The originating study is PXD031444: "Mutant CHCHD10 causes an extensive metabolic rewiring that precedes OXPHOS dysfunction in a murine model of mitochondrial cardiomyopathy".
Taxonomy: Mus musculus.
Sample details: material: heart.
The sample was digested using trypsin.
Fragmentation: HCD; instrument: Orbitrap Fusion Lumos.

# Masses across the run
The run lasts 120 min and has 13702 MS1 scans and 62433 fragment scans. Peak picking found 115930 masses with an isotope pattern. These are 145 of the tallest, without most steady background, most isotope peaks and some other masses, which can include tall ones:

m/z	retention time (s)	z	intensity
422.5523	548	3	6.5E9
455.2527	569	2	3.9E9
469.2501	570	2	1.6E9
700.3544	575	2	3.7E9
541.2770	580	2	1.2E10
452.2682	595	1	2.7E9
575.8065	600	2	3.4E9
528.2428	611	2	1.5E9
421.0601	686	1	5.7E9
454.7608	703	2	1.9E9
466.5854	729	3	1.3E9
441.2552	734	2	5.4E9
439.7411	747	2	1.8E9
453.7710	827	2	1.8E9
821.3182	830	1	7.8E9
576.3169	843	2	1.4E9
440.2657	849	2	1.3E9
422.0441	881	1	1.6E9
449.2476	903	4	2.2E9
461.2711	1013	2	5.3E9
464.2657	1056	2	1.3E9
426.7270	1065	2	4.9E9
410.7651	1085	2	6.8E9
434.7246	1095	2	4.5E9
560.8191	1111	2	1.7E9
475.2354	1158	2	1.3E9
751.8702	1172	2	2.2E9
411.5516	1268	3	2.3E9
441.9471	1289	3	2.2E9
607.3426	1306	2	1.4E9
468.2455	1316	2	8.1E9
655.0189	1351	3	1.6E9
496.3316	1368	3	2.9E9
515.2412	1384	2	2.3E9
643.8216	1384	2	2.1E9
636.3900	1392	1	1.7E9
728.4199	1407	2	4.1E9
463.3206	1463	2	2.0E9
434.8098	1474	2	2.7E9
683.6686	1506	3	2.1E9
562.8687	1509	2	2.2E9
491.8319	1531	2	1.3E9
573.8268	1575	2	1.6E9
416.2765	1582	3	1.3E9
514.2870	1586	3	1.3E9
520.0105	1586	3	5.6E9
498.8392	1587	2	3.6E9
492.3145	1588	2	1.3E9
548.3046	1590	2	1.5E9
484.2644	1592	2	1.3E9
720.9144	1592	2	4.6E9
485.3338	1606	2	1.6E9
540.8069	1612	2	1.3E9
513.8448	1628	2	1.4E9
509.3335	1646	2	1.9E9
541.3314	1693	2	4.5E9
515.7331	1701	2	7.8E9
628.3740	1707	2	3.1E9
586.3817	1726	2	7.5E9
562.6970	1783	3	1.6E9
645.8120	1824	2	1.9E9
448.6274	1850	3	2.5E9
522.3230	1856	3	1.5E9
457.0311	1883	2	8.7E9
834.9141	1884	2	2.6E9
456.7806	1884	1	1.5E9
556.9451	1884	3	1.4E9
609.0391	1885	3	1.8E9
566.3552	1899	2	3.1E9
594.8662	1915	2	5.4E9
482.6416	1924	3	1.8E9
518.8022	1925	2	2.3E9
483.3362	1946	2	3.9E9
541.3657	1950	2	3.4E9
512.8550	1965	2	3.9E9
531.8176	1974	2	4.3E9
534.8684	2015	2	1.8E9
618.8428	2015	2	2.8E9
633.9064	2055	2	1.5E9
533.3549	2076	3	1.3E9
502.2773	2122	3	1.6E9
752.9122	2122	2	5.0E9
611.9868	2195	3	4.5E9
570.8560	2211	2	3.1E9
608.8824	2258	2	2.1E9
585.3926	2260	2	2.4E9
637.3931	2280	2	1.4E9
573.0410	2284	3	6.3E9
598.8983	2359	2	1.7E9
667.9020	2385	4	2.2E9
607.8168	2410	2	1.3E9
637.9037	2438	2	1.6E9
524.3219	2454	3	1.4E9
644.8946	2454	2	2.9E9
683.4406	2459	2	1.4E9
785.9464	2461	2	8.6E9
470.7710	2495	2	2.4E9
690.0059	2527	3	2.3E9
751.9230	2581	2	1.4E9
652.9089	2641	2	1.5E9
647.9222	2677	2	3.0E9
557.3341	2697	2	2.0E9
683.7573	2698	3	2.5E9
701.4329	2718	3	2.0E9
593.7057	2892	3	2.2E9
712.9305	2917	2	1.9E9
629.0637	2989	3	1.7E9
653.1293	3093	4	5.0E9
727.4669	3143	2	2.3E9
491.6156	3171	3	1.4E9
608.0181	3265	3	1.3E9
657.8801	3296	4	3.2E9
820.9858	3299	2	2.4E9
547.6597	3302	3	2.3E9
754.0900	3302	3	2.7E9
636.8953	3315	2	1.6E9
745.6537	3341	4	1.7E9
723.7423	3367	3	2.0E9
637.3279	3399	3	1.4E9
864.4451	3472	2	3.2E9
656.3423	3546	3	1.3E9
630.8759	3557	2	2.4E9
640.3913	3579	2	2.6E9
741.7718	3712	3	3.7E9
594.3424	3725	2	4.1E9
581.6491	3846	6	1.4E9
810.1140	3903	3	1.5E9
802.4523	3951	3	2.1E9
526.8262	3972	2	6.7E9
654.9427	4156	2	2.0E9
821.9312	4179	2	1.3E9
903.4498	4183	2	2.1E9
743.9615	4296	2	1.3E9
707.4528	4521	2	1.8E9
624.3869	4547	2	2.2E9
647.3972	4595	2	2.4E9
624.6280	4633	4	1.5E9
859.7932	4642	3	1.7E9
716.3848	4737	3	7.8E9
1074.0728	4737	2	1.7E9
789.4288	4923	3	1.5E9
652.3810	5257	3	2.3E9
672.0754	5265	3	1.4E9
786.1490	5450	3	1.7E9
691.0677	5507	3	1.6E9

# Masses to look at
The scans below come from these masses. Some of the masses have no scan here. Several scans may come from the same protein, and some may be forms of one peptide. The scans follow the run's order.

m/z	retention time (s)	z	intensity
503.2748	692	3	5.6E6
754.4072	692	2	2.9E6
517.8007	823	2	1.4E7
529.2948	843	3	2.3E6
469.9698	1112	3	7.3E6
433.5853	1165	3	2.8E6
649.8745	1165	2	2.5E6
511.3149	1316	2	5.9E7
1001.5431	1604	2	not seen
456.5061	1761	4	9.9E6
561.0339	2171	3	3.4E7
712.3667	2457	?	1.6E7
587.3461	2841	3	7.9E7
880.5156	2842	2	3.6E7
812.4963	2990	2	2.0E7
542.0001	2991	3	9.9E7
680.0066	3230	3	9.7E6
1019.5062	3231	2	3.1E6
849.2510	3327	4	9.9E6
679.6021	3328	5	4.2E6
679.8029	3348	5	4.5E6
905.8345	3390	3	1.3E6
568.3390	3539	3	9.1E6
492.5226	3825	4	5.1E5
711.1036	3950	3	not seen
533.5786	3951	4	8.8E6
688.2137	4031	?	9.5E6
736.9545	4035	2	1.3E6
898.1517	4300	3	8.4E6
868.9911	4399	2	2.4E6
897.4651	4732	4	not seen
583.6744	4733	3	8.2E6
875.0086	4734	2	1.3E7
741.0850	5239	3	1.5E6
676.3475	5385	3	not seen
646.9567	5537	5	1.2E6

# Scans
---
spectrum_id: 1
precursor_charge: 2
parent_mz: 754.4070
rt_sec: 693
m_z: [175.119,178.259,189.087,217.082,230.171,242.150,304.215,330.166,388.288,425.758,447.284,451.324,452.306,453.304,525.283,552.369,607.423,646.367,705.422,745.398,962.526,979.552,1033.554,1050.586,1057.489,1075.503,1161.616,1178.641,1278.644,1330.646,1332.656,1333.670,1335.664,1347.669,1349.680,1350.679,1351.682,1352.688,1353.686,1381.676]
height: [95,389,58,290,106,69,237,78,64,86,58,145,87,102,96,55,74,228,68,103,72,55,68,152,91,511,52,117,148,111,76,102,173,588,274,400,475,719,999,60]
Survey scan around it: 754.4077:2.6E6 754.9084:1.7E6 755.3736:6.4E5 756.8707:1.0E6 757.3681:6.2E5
Proposed sequence: SEIQAEQDRK[+304.2071] [secure, 99%]
Annotation: 451.324 [y1], 607.423 [y2], 979.552 [y5], 1050.586 [y6], 1178.641 [y7], 646.367 [y8²⁺], 217.082 [b2], 330.166 [b3], 1057.489 [b9], 705.422 [y3-NH3], 962.526 [y5-NH3], 1033.554 [y6-NH3], 1161.616 [y7-NH3], 189.087 [a2], 745.398 [precursor-H2O²⁺]

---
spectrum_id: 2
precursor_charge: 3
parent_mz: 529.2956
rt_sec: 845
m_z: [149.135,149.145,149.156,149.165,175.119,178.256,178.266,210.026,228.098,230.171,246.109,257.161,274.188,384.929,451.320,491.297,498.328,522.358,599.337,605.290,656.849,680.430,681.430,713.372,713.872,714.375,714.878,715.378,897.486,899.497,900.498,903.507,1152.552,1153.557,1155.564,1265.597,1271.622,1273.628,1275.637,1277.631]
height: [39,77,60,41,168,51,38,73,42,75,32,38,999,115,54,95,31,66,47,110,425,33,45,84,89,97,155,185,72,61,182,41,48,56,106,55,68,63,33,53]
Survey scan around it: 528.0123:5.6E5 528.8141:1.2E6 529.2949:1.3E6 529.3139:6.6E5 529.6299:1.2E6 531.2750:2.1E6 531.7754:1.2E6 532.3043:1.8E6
Proposed sequence: [+304.2071]-EK[+304.2071]DSEDVR [secure, 98%]
Annotation: 175.119 [y1], 274.188 [y2], 605.290 [y5], 491.297 [b3²⁺], 599.337 [b5²⁺], 656.849 [b6²⁺], 257.161 [y2-NH3]

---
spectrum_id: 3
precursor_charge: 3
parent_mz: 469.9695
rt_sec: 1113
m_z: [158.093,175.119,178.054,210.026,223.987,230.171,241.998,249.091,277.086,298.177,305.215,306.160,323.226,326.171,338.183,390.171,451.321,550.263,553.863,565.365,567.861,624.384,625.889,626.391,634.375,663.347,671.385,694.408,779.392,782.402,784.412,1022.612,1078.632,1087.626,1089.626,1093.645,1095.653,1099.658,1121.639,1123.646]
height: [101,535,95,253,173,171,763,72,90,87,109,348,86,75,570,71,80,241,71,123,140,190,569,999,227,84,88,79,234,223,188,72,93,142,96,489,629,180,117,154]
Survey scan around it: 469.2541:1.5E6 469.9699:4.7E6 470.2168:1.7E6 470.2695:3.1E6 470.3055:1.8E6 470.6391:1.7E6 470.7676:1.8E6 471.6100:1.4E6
Proposed sequence: [+304.2071]-K[+304.2071]SNPVVR [favoured, 65%]
Annotation: 175.119 [y1], 671.385 [y6], 567.861 [b5²⁺], 158.093 [y1-NH3], 305.215 [cleaved tag]

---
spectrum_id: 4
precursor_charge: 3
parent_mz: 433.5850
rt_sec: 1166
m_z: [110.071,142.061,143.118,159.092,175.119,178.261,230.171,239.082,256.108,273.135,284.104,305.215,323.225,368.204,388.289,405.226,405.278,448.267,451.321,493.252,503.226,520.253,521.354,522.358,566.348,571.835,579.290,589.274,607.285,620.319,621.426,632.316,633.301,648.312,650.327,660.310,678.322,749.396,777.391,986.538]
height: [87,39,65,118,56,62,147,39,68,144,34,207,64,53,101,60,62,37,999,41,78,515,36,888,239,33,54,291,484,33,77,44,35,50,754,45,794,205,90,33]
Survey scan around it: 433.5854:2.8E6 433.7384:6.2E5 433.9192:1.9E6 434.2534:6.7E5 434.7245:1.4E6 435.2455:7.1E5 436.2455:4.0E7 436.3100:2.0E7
Proposed sequence: RTFDSAVAK[+304.2071] [secure, 99%]
Annotation: 451.321 [y1], 522.358 [y2], 621.426 [y3], 405.226 [b3], 520.253 [b4], 607.285 [b5], 678.322 [b6], 777.391 [b7], 503.226 [b4-NH3], 589.274 [b5-H2O], 660.310 [b6-H2O], 579.290 [a5], 650.327 [a6], 749.396 [a7], 305.215 [cleaved tag]

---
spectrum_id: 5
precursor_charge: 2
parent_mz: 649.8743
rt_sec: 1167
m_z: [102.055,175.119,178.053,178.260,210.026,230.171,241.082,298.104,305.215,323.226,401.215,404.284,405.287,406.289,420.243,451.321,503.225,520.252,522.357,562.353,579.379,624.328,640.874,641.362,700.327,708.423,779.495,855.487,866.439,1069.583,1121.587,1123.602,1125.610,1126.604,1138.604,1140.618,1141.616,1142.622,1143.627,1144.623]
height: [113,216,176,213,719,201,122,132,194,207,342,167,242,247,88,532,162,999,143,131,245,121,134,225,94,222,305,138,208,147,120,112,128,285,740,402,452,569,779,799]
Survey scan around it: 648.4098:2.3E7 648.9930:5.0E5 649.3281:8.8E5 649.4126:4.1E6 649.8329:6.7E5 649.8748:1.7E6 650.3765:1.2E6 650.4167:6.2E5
The same neutral mass as scan 4, at another charge and at about the same time. Shared peaks include scan 4's b4, y1 and y2.
Proposed sequence: RTFDSAVAK[+304.2071] [secure, 99%]
Annotation: 451.321 [y1], 522.357 [y2], 779.495 [y5], 520.252 [b4], 1125.610 [y8-NH3], 503.225 [b4-NH3], 640.874 [precursor-H2O²⁺], 641.362 [precursor-NH3²⁺], 305.215 [cleaved tag]

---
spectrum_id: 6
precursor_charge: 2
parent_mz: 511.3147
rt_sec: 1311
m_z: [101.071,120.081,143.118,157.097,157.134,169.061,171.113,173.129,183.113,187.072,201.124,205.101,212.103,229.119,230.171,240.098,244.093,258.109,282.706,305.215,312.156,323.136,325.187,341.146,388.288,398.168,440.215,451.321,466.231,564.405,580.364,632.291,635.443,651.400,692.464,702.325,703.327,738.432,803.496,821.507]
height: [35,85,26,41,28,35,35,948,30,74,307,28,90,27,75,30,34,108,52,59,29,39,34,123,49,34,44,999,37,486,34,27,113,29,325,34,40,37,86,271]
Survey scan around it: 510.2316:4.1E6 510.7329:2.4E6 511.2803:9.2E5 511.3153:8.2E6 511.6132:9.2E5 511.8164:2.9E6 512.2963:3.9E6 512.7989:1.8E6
Proposed sequence: TVEGALK[+304.2071] [secure, 99%]
Annotation: 451.321 [y1], 564.405 [y2], 635.443 [y3], 692.464 [y4], 821.507 [y5], 201.124 [b2], 803.496 [y5-H2O], 183.113 [b2-H2O], 312.156 [b3-H2O], 440.215 [b5-H2O], 173.129 [a2], 169.061 [EG-H2O internal], 187.072 [EG internal], 229.119 [VE internal], 240.098 [EGA-H2O internal], 258.109 [EGA internal], 305.215 [cleaved tag]

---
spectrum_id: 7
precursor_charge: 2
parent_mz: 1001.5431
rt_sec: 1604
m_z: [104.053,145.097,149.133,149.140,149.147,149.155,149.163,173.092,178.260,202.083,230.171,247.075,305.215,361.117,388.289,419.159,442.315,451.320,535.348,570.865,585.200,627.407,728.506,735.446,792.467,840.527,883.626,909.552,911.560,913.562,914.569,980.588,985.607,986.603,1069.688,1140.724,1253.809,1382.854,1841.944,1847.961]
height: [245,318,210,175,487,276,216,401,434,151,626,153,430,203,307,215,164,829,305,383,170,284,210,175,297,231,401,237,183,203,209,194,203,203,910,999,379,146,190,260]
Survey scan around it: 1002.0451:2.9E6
Proposed sequence: TAMDNSEIAGEK[+304.2071]K[+304.2071] [secure, 99%]
Annotation: 451.320 [y1], 883.626 [y2], 1069.688 [y4], 1140.724 [y5], 1253.809 [y6], 627.407 [y6²⁺], 1382.854 [y7], 735.446 [y8²⁺], 792.467 [y9²⁺], 173.092 [b2], 419.159 [b4], 145.097 [a2], 202.083 [NS internal], 247.075 [MD internal], 361.117 [MDN internal], 104.053 [Imm-M], 305.215 [cleaved tag]

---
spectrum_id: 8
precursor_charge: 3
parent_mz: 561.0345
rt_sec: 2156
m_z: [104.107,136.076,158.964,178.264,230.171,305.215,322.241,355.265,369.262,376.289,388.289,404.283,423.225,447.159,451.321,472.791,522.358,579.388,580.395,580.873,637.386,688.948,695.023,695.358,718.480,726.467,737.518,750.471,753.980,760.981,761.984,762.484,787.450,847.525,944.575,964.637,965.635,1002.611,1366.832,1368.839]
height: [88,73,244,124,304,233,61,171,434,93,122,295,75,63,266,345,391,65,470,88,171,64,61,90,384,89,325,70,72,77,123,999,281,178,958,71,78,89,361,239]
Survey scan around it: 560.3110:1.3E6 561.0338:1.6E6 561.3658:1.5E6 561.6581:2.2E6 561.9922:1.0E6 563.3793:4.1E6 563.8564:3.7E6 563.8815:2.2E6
Proposed sequence: [+304.2071]-K[+304.2071]PPLDAK[+304.2071] [secure, 99%]
Annotation: 451.321 [y1], 522.358 [y2], 637.386 [y3], 750.471 [y4], 847.525 [y5], 944.575 [y6], 472.791 [y6²⁺], 737.518 [b1], 369.262 [b1²⁺], 423.225 [PPLD internal], 305.215 [cleaved tag]

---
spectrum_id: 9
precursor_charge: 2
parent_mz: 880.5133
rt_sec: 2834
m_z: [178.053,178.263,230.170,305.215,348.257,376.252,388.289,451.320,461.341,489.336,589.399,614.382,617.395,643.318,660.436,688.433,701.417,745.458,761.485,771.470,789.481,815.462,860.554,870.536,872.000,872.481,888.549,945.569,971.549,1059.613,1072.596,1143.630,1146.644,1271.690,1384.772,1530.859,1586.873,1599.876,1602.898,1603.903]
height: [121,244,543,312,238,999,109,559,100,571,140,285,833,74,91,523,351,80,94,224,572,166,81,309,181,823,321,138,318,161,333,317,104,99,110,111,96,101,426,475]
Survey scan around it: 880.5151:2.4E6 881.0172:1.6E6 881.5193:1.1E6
Proposed sequence: [+304.2071]-ALQATVGNSYK[+304.2071] [secure, 99%]
Annotation: 451.320 [y1], 614.382 [y2], 701.417 [y3], 815.462 [y4], 872.481 [y5], 971.549 [y6], 1072.596 [y7], 1143.630 [y8], 1271.690 [y9], 1384.772 [y10], 376.252 [b1], 489.336 [b2], 617.395 [b3], 688.433 [b4], 789.481 [b5], 888.549 [b6], 945.569 [b7], 1059.613 [b8], 1146.644 [b9], 771.470 [b5-H2O], 870.536 [b6-H2O], 348.257 [a1], 461.341 [a2], 589.399 [a3], 660.436 [a4], 761.485 [a5], 860.554 [a6], 872.000 [precursor-NH3²⁺], 305.215 [cleaved tag]

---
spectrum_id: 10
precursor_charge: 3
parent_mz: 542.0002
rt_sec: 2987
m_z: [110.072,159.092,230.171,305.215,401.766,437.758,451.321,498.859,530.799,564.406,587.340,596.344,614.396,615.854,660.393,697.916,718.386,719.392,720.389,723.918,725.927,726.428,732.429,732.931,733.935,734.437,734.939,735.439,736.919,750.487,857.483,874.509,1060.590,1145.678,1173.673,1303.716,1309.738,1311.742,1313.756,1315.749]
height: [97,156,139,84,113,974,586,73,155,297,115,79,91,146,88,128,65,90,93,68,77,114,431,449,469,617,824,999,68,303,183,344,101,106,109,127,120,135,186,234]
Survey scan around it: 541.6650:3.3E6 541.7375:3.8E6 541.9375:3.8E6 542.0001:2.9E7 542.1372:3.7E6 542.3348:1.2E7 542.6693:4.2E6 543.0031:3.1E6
Proposed sequence: [+304.2071]-RVAQDWLK[+304.2071] [probable, 90%]
Annotation: 451.321 [y1], 564.406 [y2], 750.487 [y3], 874.509 [b5], 437.758 [b5²⁺], 1060.590 [b6], 530.799 [b6²⁺], 1173.673 [b7], 587.340 [b7²⁺], 614.396 [b3-NH3], 857.483 [b5-NH3], 1145.678 [a7], 159.092 [Imm-W], 305.215 [cleaved tag]

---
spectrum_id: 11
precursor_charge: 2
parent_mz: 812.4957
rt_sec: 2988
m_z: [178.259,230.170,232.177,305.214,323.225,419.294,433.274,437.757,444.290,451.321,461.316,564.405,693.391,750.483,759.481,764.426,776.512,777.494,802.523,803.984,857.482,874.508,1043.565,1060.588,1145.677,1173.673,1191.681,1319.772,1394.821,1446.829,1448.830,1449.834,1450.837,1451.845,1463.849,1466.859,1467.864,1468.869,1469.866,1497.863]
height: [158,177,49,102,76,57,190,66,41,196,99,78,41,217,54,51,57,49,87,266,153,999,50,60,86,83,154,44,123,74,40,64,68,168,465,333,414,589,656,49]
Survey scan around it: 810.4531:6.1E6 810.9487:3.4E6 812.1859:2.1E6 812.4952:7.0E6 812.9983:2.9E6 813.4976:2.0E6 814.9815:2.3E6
Same neutral mass as scan 10, at another charge and at about the same time. Recurring here: that scan's b5, b5²⁺, b6, b7, y1, y2 and y3.
Proposed sequence: [+304.2071]-RVAQDWLK[+304.2071] [secure, 99%]
Annotation: 451.321 [y1], 564.405 [y2], 750.483 [y3], 461.316 [b1], 759.481 [b4], 874.508 [b5], 437.757 [b5²⁺], 1060.588 [b6], 1173.673 [b7], 857.482 [b5-NH3], 1043.565 [b6-NH3], 1145.677 [a7], 803.984 [precursor-NH3²⁺], 305.214 [cleaved tag]

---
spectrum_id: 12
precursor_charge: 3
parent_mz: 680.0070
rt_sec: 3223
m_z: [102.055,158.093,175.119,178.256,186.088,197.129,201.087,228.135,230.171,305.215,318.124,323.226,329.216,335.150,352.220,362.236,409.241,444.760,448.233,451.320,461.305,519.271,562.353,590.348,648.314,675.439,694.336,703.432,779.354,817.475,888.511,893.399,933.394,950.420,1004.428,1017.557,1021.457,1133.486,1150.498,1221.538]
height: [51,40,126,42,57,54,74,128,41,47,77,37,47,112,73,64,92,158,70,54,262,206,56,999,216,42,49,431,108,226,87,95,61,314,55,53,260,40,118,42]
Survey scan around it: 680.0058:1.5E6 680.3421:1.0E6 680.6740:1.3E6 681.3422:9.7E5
Proposed sequence: [+304.2071]-GVEINAEAGNMEAIC[+57.0215]R [secure, 99%]
Annotation: 175.119 [y1], 335.150 [y2], 448.233 [y3], 519.271 [y4], 648.314 [y5], 779.354 [y6], 893.399 [y7], 950.420 [y8], 1021.457 [y9], 1150.498 [y10], 1221.538 [y11], 362.236 [b1], 461.305 [b2], 590.348 [b3], 703.432 [b4], 817.475 [b5], 888.511 [b6], 1017.557 [b7], 158.093 [y1-NH3], 318.124 [y2-NH3], 933.394 [y8-NH3], 1004.428 [y9-NH3], 562.353 [a3], 675.439 [a4], 186.088 [NA internal], 201.087 [AE internal], 228.135 [IN internal], 102.055 [Imm-E], 305.215 [cleaved tag]

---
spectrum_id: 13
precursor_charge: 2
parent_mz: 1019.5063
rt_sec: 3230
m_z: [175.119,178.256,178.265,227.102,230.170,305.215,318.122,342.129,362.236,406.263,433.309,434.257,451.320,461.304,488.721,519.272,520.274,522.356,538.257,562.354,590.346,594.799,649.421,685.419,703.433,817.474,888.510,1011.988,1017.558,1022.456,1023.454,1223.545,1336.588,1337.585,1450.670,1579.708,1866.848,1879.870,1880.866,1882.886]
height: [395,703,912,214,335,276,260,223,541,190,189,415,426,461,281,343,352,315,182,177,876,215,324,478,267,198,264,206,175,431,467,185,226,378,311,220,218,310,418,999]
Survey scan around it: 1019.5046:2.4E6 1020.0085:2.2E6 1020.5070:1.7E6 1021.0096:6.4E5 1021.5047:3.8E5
The same neutral mass as scan 12, at another charge and at about the same time. Recurring here: scan 12's b2, b3, b4, b5, b6, b7, y1 and y4.
Proposed sequence: [+304.2071]-GVEINAEAGNMEAIC[+57.0215]R [secure, 99%]
Annotation: 175.119 [y1], 519.272 [y4], 362.236 [b1], 461.304 [b2], 590.346 [b3], 703.433 [b4], 817.474 [b5], 888.510 [b6], 1017.558 [b7], 318.122 [y2-NH3], 685.419 [b4-H2O], 433.309 [a2], 562.354 [a3], 305.215 [cleaved tag]

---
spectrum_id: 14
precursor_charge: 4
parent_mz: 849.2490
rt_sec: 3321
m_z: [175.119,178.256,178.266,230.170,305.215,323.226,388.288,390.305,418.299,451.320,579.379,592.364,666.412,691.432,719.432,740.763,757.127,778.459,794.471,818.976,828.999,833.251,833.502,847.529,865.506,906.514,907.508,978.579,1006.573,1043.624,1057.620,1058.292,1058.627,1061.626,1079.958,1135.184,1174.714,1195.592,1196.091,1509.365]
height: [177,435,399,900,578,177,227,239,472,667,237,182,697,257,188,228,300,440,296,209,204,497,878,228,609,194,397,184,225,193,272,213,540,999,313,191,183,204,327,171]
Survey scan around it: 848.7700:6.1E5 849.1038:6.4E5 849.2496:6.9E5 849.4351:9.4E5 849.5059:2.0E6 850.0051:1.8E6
Proposed sequence: [+304.2071]-ISSVSEVM[+15.9949]K[+304.2071]DSK[+304.2071]LPVAQSQK[+304.2071] [secure, 99%]
Annotation: 451.320 [y1], 579.379 [y2], 666.412 [y3], 794.471 [y4], 865.506 [y5], 1061.626 [y7], 1174.714 [y8], 847.529 [y10²⁺], 418.299 [b1], 592.364 [b3], 691.432 [b4], 778.459 [b5], 907.508 [b6], 1006.573 [b7], 740.763 [b12³⁺], 1043.624 [y7-H2O], 390.305 [a1], 978.579 [a7], 833.251 [precursor-CH4SO⁴⁺], 305.215 [cleaved tag], 833.502 [precursor-CH4SO⁴⁺ iso1]

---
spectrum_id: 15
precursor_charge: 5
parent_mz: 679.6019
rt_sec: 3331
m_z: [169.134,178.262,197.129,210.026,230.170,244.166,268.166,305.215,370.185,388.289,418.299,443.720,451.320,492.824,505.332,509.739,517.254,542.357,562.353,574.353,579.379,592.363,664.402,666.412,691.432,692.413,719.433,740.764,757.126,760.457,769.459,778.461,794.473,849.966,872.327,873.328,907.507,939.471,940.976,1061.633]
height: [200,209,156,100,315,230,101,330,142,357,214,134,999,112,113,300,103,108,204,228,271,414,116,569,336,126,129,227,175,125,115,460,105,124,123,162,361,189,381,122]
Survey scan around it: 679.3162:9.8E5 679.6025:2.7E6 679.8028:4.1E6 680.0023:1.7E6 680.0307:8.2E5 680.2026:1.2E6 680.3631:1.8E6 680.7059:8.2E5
The same neutral mass as scan 14, in a different charge state and at about the same time. Shared peaks include that scan's b5, b6, b12³⁺, y1, y2, y3, y4 and y7.
Proposed sequence: [+304.2071]-ISSVSEVM[+15.9949]K[+304.2071]DSK[+304.2071]LPVAQSQK[+304.2071] [secure, 99%]
Annotation: 451.320 [y1], 579.379 [y2], 666.412 [y3], 794.473 [y4], 1061.633 [y7], 418.299 [b1], 505.332 [b2], 592.363 [b3], 691.432 [b4], 778.461 [b5], 907.507 [b6], 740.764 [b12³⁺], 562.353 [y2-NH3], 574.353 [b3-H2O], 760.457 [b5-H2O], 169.134 [PV-CO internal], 197.129 [PV internal], 268.166 [PVA internal], 305.215 [cleaved tag]

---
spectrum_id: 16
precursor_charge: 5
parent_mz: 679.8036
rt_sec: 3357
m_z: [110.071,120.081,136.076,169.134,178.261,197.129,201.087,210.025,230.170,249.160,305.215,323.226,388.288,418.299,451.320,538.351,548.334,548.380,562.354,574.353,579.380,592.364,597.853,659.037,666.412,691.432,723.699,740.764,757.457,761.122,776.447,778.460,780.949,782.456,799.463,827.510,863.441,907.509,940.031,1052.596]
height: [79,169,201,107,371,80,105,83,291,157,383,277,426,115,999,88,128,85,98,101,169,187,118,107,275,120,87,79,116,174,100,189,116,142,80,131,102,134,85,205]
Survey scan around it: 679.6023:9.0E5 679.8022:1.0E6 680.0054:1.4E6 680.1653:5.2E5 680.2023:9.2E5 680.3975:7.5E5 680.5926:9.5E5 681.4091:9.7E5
Proposed sequence: [+304.2071]-ISSVSEVM[+15.9949]K[+304.2071]DSK[+304.2071]LPVAQSQK[+304.2071] with an M+1 precursor [favoured, 80%]; alternatively [+304.2071]-ISSVSEVMK[+304.2071]DSK[+304.2071]LP[+15.9949]VAQSQK[+304.2071] with an M+1 precursor [outside chance, 10%]
The peaks do not settle the modification site.
Annotation under the best match: 451.320 [y1], 579.380 [y2], 666.412 [y3], 418.299 [b1], 592.364 [b3], 691.432 [b4], 778.460 [b5], 907.509 [b6], 740.764 [b12³⁺], 562.354 [y2-NH3], 574.353 [b3-H2O], 305.215 [cleaved tag]

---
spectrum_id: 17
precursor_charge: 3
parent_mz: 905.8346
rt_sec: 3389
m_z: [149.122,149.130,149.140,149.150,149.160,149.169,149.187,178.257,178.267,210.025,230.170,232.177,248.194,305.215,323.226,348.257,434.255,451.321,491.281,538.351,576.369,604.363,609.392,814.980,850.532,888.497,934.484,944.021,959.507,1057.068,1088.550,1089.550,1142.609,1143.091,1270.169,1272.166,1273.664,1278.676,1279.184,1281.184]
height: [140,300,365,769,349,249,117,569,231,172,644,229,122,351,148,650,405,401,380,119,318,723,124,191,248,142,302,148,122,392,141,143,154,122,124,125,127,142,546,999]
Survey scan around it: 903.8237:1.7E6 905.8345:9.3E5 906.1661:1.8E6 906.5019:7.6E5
Proposed sequence: [+304.2071]-EGLPEEEAPRPQLDLQASK[+304.2071] [secure, 99%]
Annotation: 451.321 [y1], 538.351 [y2], 609.392 [y3], 850.532 [y5], 434.255 [b1], 491.281 [b2], 604.363 [b3], 959.507 [b6], 1088.550 [b7], 1089.550 [b17²⁺], 576.369 [a3], 305.215 [cleaved tag]

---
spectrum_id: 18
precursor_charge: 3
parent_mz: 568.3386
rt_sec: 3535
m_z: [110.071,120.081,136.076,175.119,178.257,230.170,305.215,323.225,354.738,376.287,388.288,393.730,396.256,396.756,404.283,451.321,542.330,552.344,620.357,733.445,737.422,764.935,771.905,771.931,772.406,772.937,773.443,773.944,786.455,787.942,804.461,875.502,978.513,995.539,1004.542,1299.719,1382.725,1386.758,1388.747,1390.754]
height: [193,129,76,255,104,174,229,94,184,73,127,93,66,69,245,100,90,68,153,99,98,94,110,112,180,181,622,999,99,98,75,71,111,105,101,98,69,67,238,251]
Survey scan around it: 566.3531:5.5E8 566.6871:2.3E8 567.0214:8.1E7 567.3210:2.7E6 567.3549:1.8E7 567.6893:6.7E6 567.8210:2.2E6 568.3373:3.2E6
Proposed sequence: [+304.2071]-VSELFDK[+304.2071]TR [secure, 99%]
Annotation: 175.119 [y1], 354.738 [y3²⁺], 542.330 [y6²⁺], 1299.719 [y8], 404.283 [b1], 620.357 [b3], 733.445 [b4], 995.539 [b6], 376.287 [a1], 120.081 [Imm-F], 305.215 [cleaved tag]

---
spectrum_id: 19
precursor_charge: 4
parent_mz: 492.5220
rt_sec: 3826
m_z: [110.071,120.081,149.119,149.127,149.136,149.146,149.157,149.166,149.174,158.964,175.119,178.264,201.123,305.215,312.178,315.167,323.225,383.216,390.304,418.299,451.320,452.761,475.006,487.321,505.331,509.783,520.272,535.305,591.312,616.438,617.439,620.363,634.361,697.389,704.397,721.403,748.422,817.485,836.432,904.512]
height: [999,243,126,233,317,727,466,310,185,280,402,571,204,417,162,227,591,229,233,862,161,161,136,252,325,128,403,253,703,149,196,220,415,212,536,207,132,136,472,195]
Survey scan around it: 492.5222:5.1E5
Proposed sequence: [+304.2071]-LSTDDLNSLIAHAHR [secure, 99%]
Annotation: 175.119 [y1], 312.178 [y2], 383.216 [y3], 520.272 [y4], 591.312 [y5], 704.397 [y6], 817.485 [y7], 904.512 [y8], 452.761 [y8²⁺], 509.783 [y9²⁺], 418.299 [b1], 505.331 [b2], 721.403 [b4], 836.432 [b5], 487.321 [b2-H2O], 390.304 [a1], 201.123 [SL internal], 315.167 [LNS internal], 110.071 [Imm-H], 305.215 [cleaved tag]

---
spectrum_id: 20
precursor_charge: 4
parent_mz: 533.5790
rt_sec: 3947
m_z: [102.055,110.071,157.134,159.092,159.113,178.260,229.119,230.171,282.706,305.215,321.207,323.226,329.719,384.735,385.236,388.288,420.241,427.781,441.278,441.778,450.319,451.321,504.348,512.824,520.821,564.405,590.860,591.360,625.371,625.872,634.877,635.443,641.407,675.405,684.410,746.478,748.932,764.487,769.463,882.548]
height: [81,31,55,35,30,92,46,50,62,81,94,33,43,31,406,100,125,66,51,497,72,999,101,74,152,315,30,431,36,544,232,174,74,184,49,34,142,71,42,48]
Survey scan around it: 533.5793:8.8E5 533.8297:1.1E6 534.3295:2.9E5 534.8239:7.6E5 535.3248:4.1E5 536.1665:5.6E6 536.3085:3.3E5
Proposed sequence: [+304.2071]-KAHQLWLSVEALK[+304.2071] [favoured, 65%]; alternatively K[+304.2071]AHQLWLSVEALK[+304.2071] [outside chance, 30%]
The peaks do not settle the modification site.
Annotation under the best match: 451.321 [y1], 564.405 [y2], 282.706 [y2²⁺], 635.443 [y3], 764.487 [y4], 504.348 [b2], 641.407 [b3], 321.207 [b3²⁺], 769.463 [b4], 385.236 [b4²⁺], 882.548 [b5], 441.778 [b5²⁺], 591.360 [b7²⁺], 634.877 [b8²⁺], 684.410 [b9²⁺], 748.932 [b10²⁺], 746.478 [y4-H2O], 625.872 [b8-H2O²⁺], 675.405 [b9-H2O²⁺], 229.119 [VE internal], 102.055 [Imm-E], 110.071 [Imm-H], 159.092 [Imm-W], 305.215 [cleaved tag]

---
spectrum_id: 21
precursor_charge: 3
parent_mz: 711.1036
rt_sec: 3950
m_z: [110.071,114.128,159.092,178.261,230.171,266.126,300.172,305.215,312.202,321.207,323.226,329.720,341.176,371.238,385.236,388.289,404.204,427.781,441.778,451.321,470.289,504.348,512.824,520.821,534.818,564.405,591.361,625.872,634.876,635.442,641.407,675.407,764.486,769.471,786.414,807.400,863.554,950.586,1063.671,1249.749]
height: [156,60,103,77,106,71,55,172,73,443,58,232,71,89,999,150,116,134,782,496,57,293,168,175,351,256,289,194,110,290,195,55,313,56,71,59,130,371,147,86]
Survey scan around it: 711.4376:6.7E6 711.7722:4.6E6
Proposed sequence: [+304.2071]-KAHQLWLSVEALK[+304.2071] [probable, 90%]; alternatively K[+304.2071]AHQLWLSVEALK[+304.2071] [outside chance, 10%]
The peaks do not settle the modification site.
Annotation under the best match: 451.321 [y1], 564.405 [y2], 635.442 [y3], 764.486 [y4], 863.554 [y5], 950.586 [y6], 1063.671 [y7], 1249.749 [y8], 504.348 [b2], 641.407 [b3], 321.207 [b3²⁺], 769.471 [b4], 385.236 [b4²⁺], 441.778 [b5²⁺], 534.818 [b6²⁺], 591.361 [b7²⁺], 634.876 [b8²⁺], 312.202 [b3-H2O²⁺], 625.872 [b8-H2O²⁺], 675.407 [b9-H2O²⁺], 266.126 [HQ internal], 300.172 [LW internal], 110.071 [Imm-H], 159.092 [Imm-W], 305.215 [cleaved tag]

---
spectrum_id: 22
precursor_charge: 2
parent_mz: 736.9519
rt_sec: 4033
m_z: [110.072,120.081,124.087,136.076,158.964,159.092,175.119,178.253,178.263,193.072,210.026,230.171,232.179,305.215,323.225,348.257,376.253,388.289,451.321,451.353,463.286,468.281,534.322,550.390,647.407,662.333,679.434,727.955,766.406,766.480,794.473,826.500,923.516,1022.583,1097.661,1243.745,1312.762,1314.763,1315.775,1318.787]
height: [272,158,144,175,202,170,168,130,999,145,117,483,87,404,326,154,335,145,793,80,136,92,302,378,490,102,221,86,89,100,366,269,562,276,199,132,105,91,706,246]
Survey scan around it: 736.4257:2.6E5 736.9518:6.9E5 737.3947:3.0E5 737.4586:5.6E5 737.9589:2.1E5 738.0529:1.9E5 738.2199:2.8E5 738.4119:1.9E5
Proposed sequence: [+304.2071]-ASALFEVK[+304.2071] [secure, 99%]
Annotation: 451.321 [y1], 550.390 [y2], 679.434 [y3], 826.500 [y4], 1097.661 [y7], 376.253 [b1], 463.286 [b2], 534.322 [b3], 647.407 [b4], 794.473 [b5], 923.516 [b6], 1022.583 [b7], 348.257 [a1], 766.480 [a5], 727.955 [precursor-H2O²⁺], 120.081 [Imm-F], 305.215 [cleaved tag]

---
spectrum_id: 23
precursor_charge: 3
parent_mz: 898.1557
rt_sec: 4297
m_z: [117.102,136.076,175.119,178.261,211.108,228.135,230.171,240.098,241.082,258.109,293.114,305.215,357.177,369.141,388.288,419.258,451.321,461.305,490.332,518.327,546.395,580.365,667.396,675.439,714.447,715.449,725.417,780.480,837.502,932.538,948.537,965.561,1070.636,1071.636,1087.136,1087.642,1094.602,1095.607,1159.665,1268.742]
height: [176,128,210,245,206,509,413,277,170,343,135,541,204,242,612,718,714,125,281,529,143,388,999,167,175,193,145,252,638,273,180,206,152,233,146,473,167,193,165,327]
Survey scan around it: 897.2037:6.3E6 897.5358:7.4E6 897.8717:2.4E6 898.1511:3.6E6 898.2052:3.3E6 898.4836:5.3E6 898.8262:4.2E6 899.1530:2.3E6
Proposed sequence: VQEQELK[+304.2071]YEFEQGLSEK[+304.2071] [secure, 99%]
Annotation: 451.321 [y1], 580.365 [y2], 667.396 [y3], 780.480 [y4], 837.502 [y5], 419.258 [y5²⁺], 965.561 [y6], 1094.602 [y7], 228.135 [b2], 357.177 [b3], 1159.665 [b7], 948.537 [y6-NH3], 1095.607 [y13-H2O²⁺], 211.108 [b2-NH3], 240.098 [QE-H2O internal], 258.109 [QE internal], 293.114 [YE internal], 546.395 [LK[+304.2071] internal], 675.439 [ELK[+304.2071] internal], 725.417 [K[+304.2071]YE internal], 136.076 [Imm-Y], 305.215 [cleaved tag]

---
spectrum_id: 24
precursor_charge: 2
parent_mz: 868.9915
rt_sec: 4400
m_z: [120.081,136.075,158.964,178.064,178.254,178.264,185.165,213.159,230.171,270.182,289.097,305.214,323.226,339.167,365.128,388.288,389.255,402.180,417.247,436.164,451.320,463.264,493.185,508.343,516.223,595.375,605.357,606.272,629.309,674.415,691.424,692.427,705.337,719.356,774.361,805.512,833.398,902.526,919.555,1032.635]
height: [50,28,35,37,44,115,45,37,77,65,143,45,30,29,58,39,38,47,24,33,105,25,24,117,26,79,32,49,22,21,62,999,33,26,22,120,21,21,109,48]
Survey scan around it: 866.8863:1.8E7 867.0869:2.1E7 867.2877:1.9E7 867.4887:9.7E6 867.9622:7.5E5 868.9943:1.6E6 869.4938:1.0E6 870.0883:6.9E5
Proposed sequence: VLGFC[+57.0215]QLNLPSGK[+304.2071] [secure, 99%]
Annotation: 451.320 [y1], 508.343 [y2], 595.375 [y3], 692.427 [y4], 805.512 [y5], 919.555 [y6], 1032.635 [y7], 213.159 [b2], 270.182 [b3], 417.247 [b4], 705.337 [b6], 674.415 [y4-H2O], 902.526 [y6-NH3], 185.165 [a2], 389.255 [a4], 289.097 [C[+57.0215]Q internal], 365.128 [GFC[+57.0215] internal], 402.180 [C[+57.0215]QL internal], 436.164 [FC[+57.0215]Q internal], 493.185 [GFC[+57.0215]Q internal], 516.223 [C[+57.0215]QLN internal], 120.081 [Imm-F], 305.214 [cleaved tag]

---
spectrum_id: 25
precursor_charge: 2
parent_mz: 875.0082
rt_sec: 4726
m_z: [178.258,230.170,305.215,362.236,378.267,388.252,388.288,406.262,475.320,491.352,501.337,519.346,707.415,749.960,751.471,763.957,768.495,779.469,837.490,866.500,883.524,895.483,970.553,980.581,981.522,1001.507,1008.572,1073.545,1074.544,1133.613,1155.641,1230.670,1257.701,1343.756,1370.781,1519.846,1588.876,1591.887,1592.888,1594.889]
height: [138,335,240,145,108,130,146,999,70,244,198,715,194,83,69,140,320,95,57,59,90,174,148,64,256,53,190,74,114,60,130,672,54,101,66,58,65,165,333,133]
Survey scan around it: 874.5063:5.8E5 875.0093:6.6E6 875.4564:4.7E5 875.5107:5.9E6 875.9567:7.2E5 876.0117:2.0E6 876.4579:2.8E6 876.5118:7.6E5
Proposed sequence: [+304.2071]-TIPYSDK[+304.2071]LFG [secure, 99%]
Annotation: 768.495 [y4], 883.524 [y5], 970.553 [y6], 1133.613 [y7], 1230.670 [y8], 1343.756 [y9], 406.262 [b1], 519.346 [b2], 779.469 [b4], 866.500 [b5], 981.522 [b6], 707.415 [b7²⁺], 763.957 [b8²⁺], 837.490 [b9²⁺], 751.471 [y4-NH3], 501.337 [b2-H2O], 378.267 [a1], 491.352 [a2], 895.483 [PYSDK[+304.2071] internal], 1008.572 [PYSDK[+304.2071]L internal], 305.215 [cleaved tag]

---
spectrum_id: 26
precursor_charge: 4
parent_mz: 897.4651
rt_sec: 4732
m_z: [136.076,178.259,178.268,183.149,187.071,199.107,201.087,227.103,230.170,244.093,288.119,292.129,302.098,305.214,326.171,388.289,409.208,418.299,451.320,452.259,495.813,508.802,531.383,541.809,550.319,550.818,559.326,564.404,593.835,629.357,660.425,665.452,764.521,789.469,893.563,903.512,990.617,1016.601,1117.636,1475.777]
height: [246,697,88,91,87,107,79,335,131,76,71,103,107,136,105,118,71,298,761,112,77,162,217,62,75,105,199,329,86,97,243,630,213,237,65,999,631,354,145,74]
Proposed sequence: [+304.2071]-ILEENITSAEASGEQQDGEYQPEVTLK[+304.2071] [secure, 99%]
Annotation: 451.320 [y1], 564.404 [y2], 665.452 [y3], 764.521 [y4], 893.563 [y5], 990.617 [y6], 495.813 [y6²⁺], 418.299 [b1], 531.383 [b2], 660.425 [b3], 789.469 [b4], 903.512 [b5], 1016.601 [b6], 1117.636 [b7], 187.071 [GE internal], 199.107 [PE-CO internal], 201.087 [AE internal], 227.103 [PE internal], 244.093 [EN internal], 288.119 [SAE internal], 292.129 [YQ internal], 302.098 [DGE internal], 326.171 [PEV internal], 136.076 [Imm-Y], 305.214 [cleaved tag]

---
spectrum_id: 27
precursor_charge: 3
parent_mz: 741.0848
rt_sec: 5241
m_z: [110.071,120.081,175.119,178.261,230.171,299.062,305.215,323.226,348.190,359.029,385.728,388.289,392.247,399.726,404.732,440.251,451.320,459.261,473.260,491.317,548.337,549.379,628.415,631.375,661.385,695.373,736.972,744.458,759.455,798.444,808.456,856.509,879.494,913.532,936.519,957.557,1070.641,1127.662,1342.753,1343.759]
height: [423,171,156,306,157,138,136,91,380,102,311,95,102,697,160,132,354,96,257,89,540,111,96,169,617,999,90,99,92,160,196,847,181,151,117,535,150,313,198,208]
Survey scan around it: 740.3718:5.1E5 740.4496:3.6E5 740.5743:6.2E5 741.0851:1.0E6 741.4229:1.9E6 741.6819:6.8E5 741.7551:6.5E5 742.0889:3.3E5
Proposed sequence: [+304.2071]-SVGM[+15.9949]IAGGTGITPMLQVIR [secure, 99%]
Annotation: 175.119 [y1], 628.415 [y5], 759.455 [y6], 856.509 [y7], 957.557 [y8], 1070.641 [y9], 1127.662 [y10], 1342.753 [y13], 392.247 [b1], 491.317 [b2], 548.337 [b3], 695.373 [b4], 808.456 [b5], 879.494 [b6], 936.519 [b7], 631.375 [b4-CH4SO], 744.458 [b5-CH4SO], 305.215 [cleaved tag], 1343.759 [y13 iso1]

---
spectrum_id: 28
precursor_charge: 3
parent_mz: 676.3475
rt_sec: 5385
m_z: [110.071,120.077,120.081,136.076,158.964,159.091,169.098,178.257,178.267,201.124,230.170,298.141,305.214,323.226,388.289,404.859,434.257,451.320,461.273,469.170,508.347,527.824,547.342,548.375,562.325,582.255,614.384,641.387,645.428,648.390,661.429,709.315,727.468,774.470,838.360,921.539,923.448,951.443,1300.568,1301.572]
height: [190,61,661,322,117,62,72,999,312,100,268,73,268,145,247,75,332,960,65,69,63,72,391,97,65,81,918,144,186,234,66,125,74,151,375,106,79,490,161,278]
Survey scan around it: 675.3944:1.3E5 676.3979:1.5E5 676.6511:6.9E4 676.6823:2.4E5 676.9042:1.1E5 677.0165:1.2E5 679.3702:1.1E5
Proposed sequence: no confident match

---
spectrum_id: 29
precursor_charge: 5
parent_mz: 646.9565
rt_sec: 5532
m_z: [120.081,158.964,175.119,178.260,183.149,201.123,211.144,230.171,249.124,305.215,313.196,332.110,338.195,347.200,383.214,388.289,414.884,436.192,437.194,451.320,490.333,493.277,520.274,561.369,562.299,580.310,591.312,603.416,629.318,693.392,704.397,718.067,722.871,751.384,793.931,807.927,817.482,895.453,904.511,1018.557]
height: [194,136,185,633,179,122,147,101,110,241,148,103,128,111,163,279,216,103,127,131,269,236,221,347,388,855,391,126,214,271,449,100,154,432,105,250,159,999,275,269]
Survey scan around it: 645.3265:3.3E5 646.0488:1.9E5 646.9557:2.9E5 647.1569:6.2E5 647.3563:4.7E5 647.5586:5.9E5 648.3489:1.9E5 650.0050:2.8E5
Relative to scan 19, the neutral mass is about 1263.69 Da heavier. Recurring here: that scan's y1, y3, y4, y5, y6, y7 and y8.
Proposed sequence: [+304.2071]-GMSISDLAGK[+304.2071]LSTDDLNSLIAHAHR [secure, 99%]
Annotation: 175.119 [y1], 383.214 [y3], 520.274 [y4], 591.312 [y5], 704.397 [y6], 817.482 [y7], 904.511 [y8], 1018.557 [y9], 718.067 [y17³⁺], 493.277 [b2], 580.310 [b3], 693.392 [b4], 895.453 [b6], 722.871 [y13-H2O²⁺], 562.299 [b3-H2O], 201.123 [SI internal], 332.110 [TDD internal], 490.333 [GK[+304.2071] internal], 561.369 [AGK[+304.2071] internal], 603.416 [GK[+304.2071]L internal], 305.215 [cleaved tag]

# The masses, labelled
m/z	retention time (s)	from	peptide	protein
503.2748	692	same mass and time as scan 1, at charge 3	SEIQAEQDRK[+304.2071]	Immt
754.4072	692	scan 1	SEIQAEQDRK[+304.2071]	Immt
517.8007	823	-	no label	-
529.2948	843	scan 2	[+304.2071]-EK[+304.2071]DSEDVR	Larp4
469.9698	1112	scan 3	[+304.2071]-K[+304.2071]SNPVVR (uncertain)	Cyb5r3, if the peptide is right
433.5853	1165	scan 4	RTFDSAVAK[+304.2071]	Immt
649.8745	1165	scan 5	RTFDSAVAK[+304.2071]	Immt
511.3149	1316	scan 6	TVEGALK[+304.2071]	Immt
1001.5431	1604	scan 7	TAMDNSEIAGEK[+304.2071]K[+304.2071]	Immt
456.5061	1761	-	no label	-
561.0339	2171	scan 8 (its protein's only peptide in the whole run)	[+304.2071]-K[+304.2071]PPLDAK[+304.2071]	Gsta2 (rests on one peptide)
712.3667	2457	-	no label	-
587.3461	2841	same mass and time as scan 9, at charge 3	[+304.2071]-ALQATVGNSYK[+304.2071]	Lamp1
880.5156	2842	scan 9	[+304.2071]-ALQATVGNSYK[+304.2071]	Lamp1
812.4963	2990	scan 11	[+304.2071]-RVAQDWLK[+304.2071]	Immt
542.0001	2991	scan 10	[+304.2071]-RVAQDWLK[+304.2071]	Immt
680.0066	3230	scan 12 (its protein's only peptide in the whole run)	[+304.2071]-GVEINAEAGNMEAIC[+57.0215]R	Sgcd (rests on one peptide)
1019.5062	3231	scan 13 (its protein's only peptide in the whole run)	[+304.2071]-GVEINAEAGNMEAIC[+57.0215]R	Sgcd (rests on one peptide)
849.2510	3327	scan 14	[+304.2071]-ISSVSEVM[+15.9949]K[+304.2071]DSK[+304.2071]LPVAQSQK[+304.2071]	Immt
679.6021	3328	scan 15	[+304.2071]-ISSVSEVM[+15.9949]K[+304.2071]DSK[+304.2071]LPVAQSQK[+304.2071]	Immt
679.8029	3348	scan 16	[+304.2071]-ISSVSEVM[+15.9949]K[+304.2071]DSK[+304.2071]LPVAQSQK[+304.2071] with an M+1 precursor (site uncertain)	Immt
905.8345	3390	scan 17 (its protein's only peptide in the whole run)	[+304.2071]-EGLPEEEAPRPQLDLQASK[+304.2071]	Scn5a (rests on one peptide)
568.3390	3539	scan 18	[+304.2071]-VSELFDK[+304.2071]TR	Snx6
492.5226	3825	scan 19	[+304.2071]-LSTDDLNSLIAHAHR	Immt
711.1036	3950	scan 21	[+304.2071]-KAHQLWLSVEALK[+304.2071] (site uncertain)	Immt
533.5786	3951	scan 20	[+304.2071]-KAHQLWLSVEALK[+304.2071] (site uncertain)	Immt
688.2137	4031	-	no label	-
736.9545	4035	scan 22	[+304.2071]-ASALFEVK[+304.2071]	Lamp1
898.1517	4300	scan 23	VQEQELK[+304.2071]YEFEQGLSEK[+304.2071]	Immt
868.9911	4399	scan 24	VLGFC[+57.0215]QLNLPSGK[+304.2071]	Atp1a2
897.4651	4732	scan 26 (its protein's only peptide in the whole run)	[+304.2071]-ILEENITSAEASGEQQDGEYQPEVTLK[+304.2071]	Srpk2 (rests on one peptide)
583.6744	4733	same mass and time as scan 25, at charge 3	[+304.2071]-TIPYSDK[+304.2071]LFG	Immt
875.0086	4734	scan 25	[+304.2071]-TIPYSDK[+304.2071]LFG	Immt
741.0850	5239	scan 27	[+304.2071]-SVGM[+15.9949]IAGGTGITPMLQVIR	Cyb5r3
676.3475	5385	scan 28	no label	-
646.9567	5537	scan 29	[+304.2071]-GMSISDLAGK[+304.2071]LSTDDLNSLIAHAHR	Immt

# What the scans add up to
- Scans 1, 4, 5, 6, 7, 10, 11, 14, 15, 16, 19, 20, 21, 23, 25 and 29: 11 peptides of MICOS complex subunit Mic60 (Immt, Q8CAQ8). These scans cover residues 78-87, 111-130, 257-269, 275-281, 385-409, 442-450, 457-466, 499-515, 564-576 and 718-725 of its 757 residues.
- Scans 9 and 22: 2 peptides of Lysosome-associated membrane glycoprotein 1 (Lamp1, P11438). These scans cover residues 22-29 and 316-326 of its 406 residues.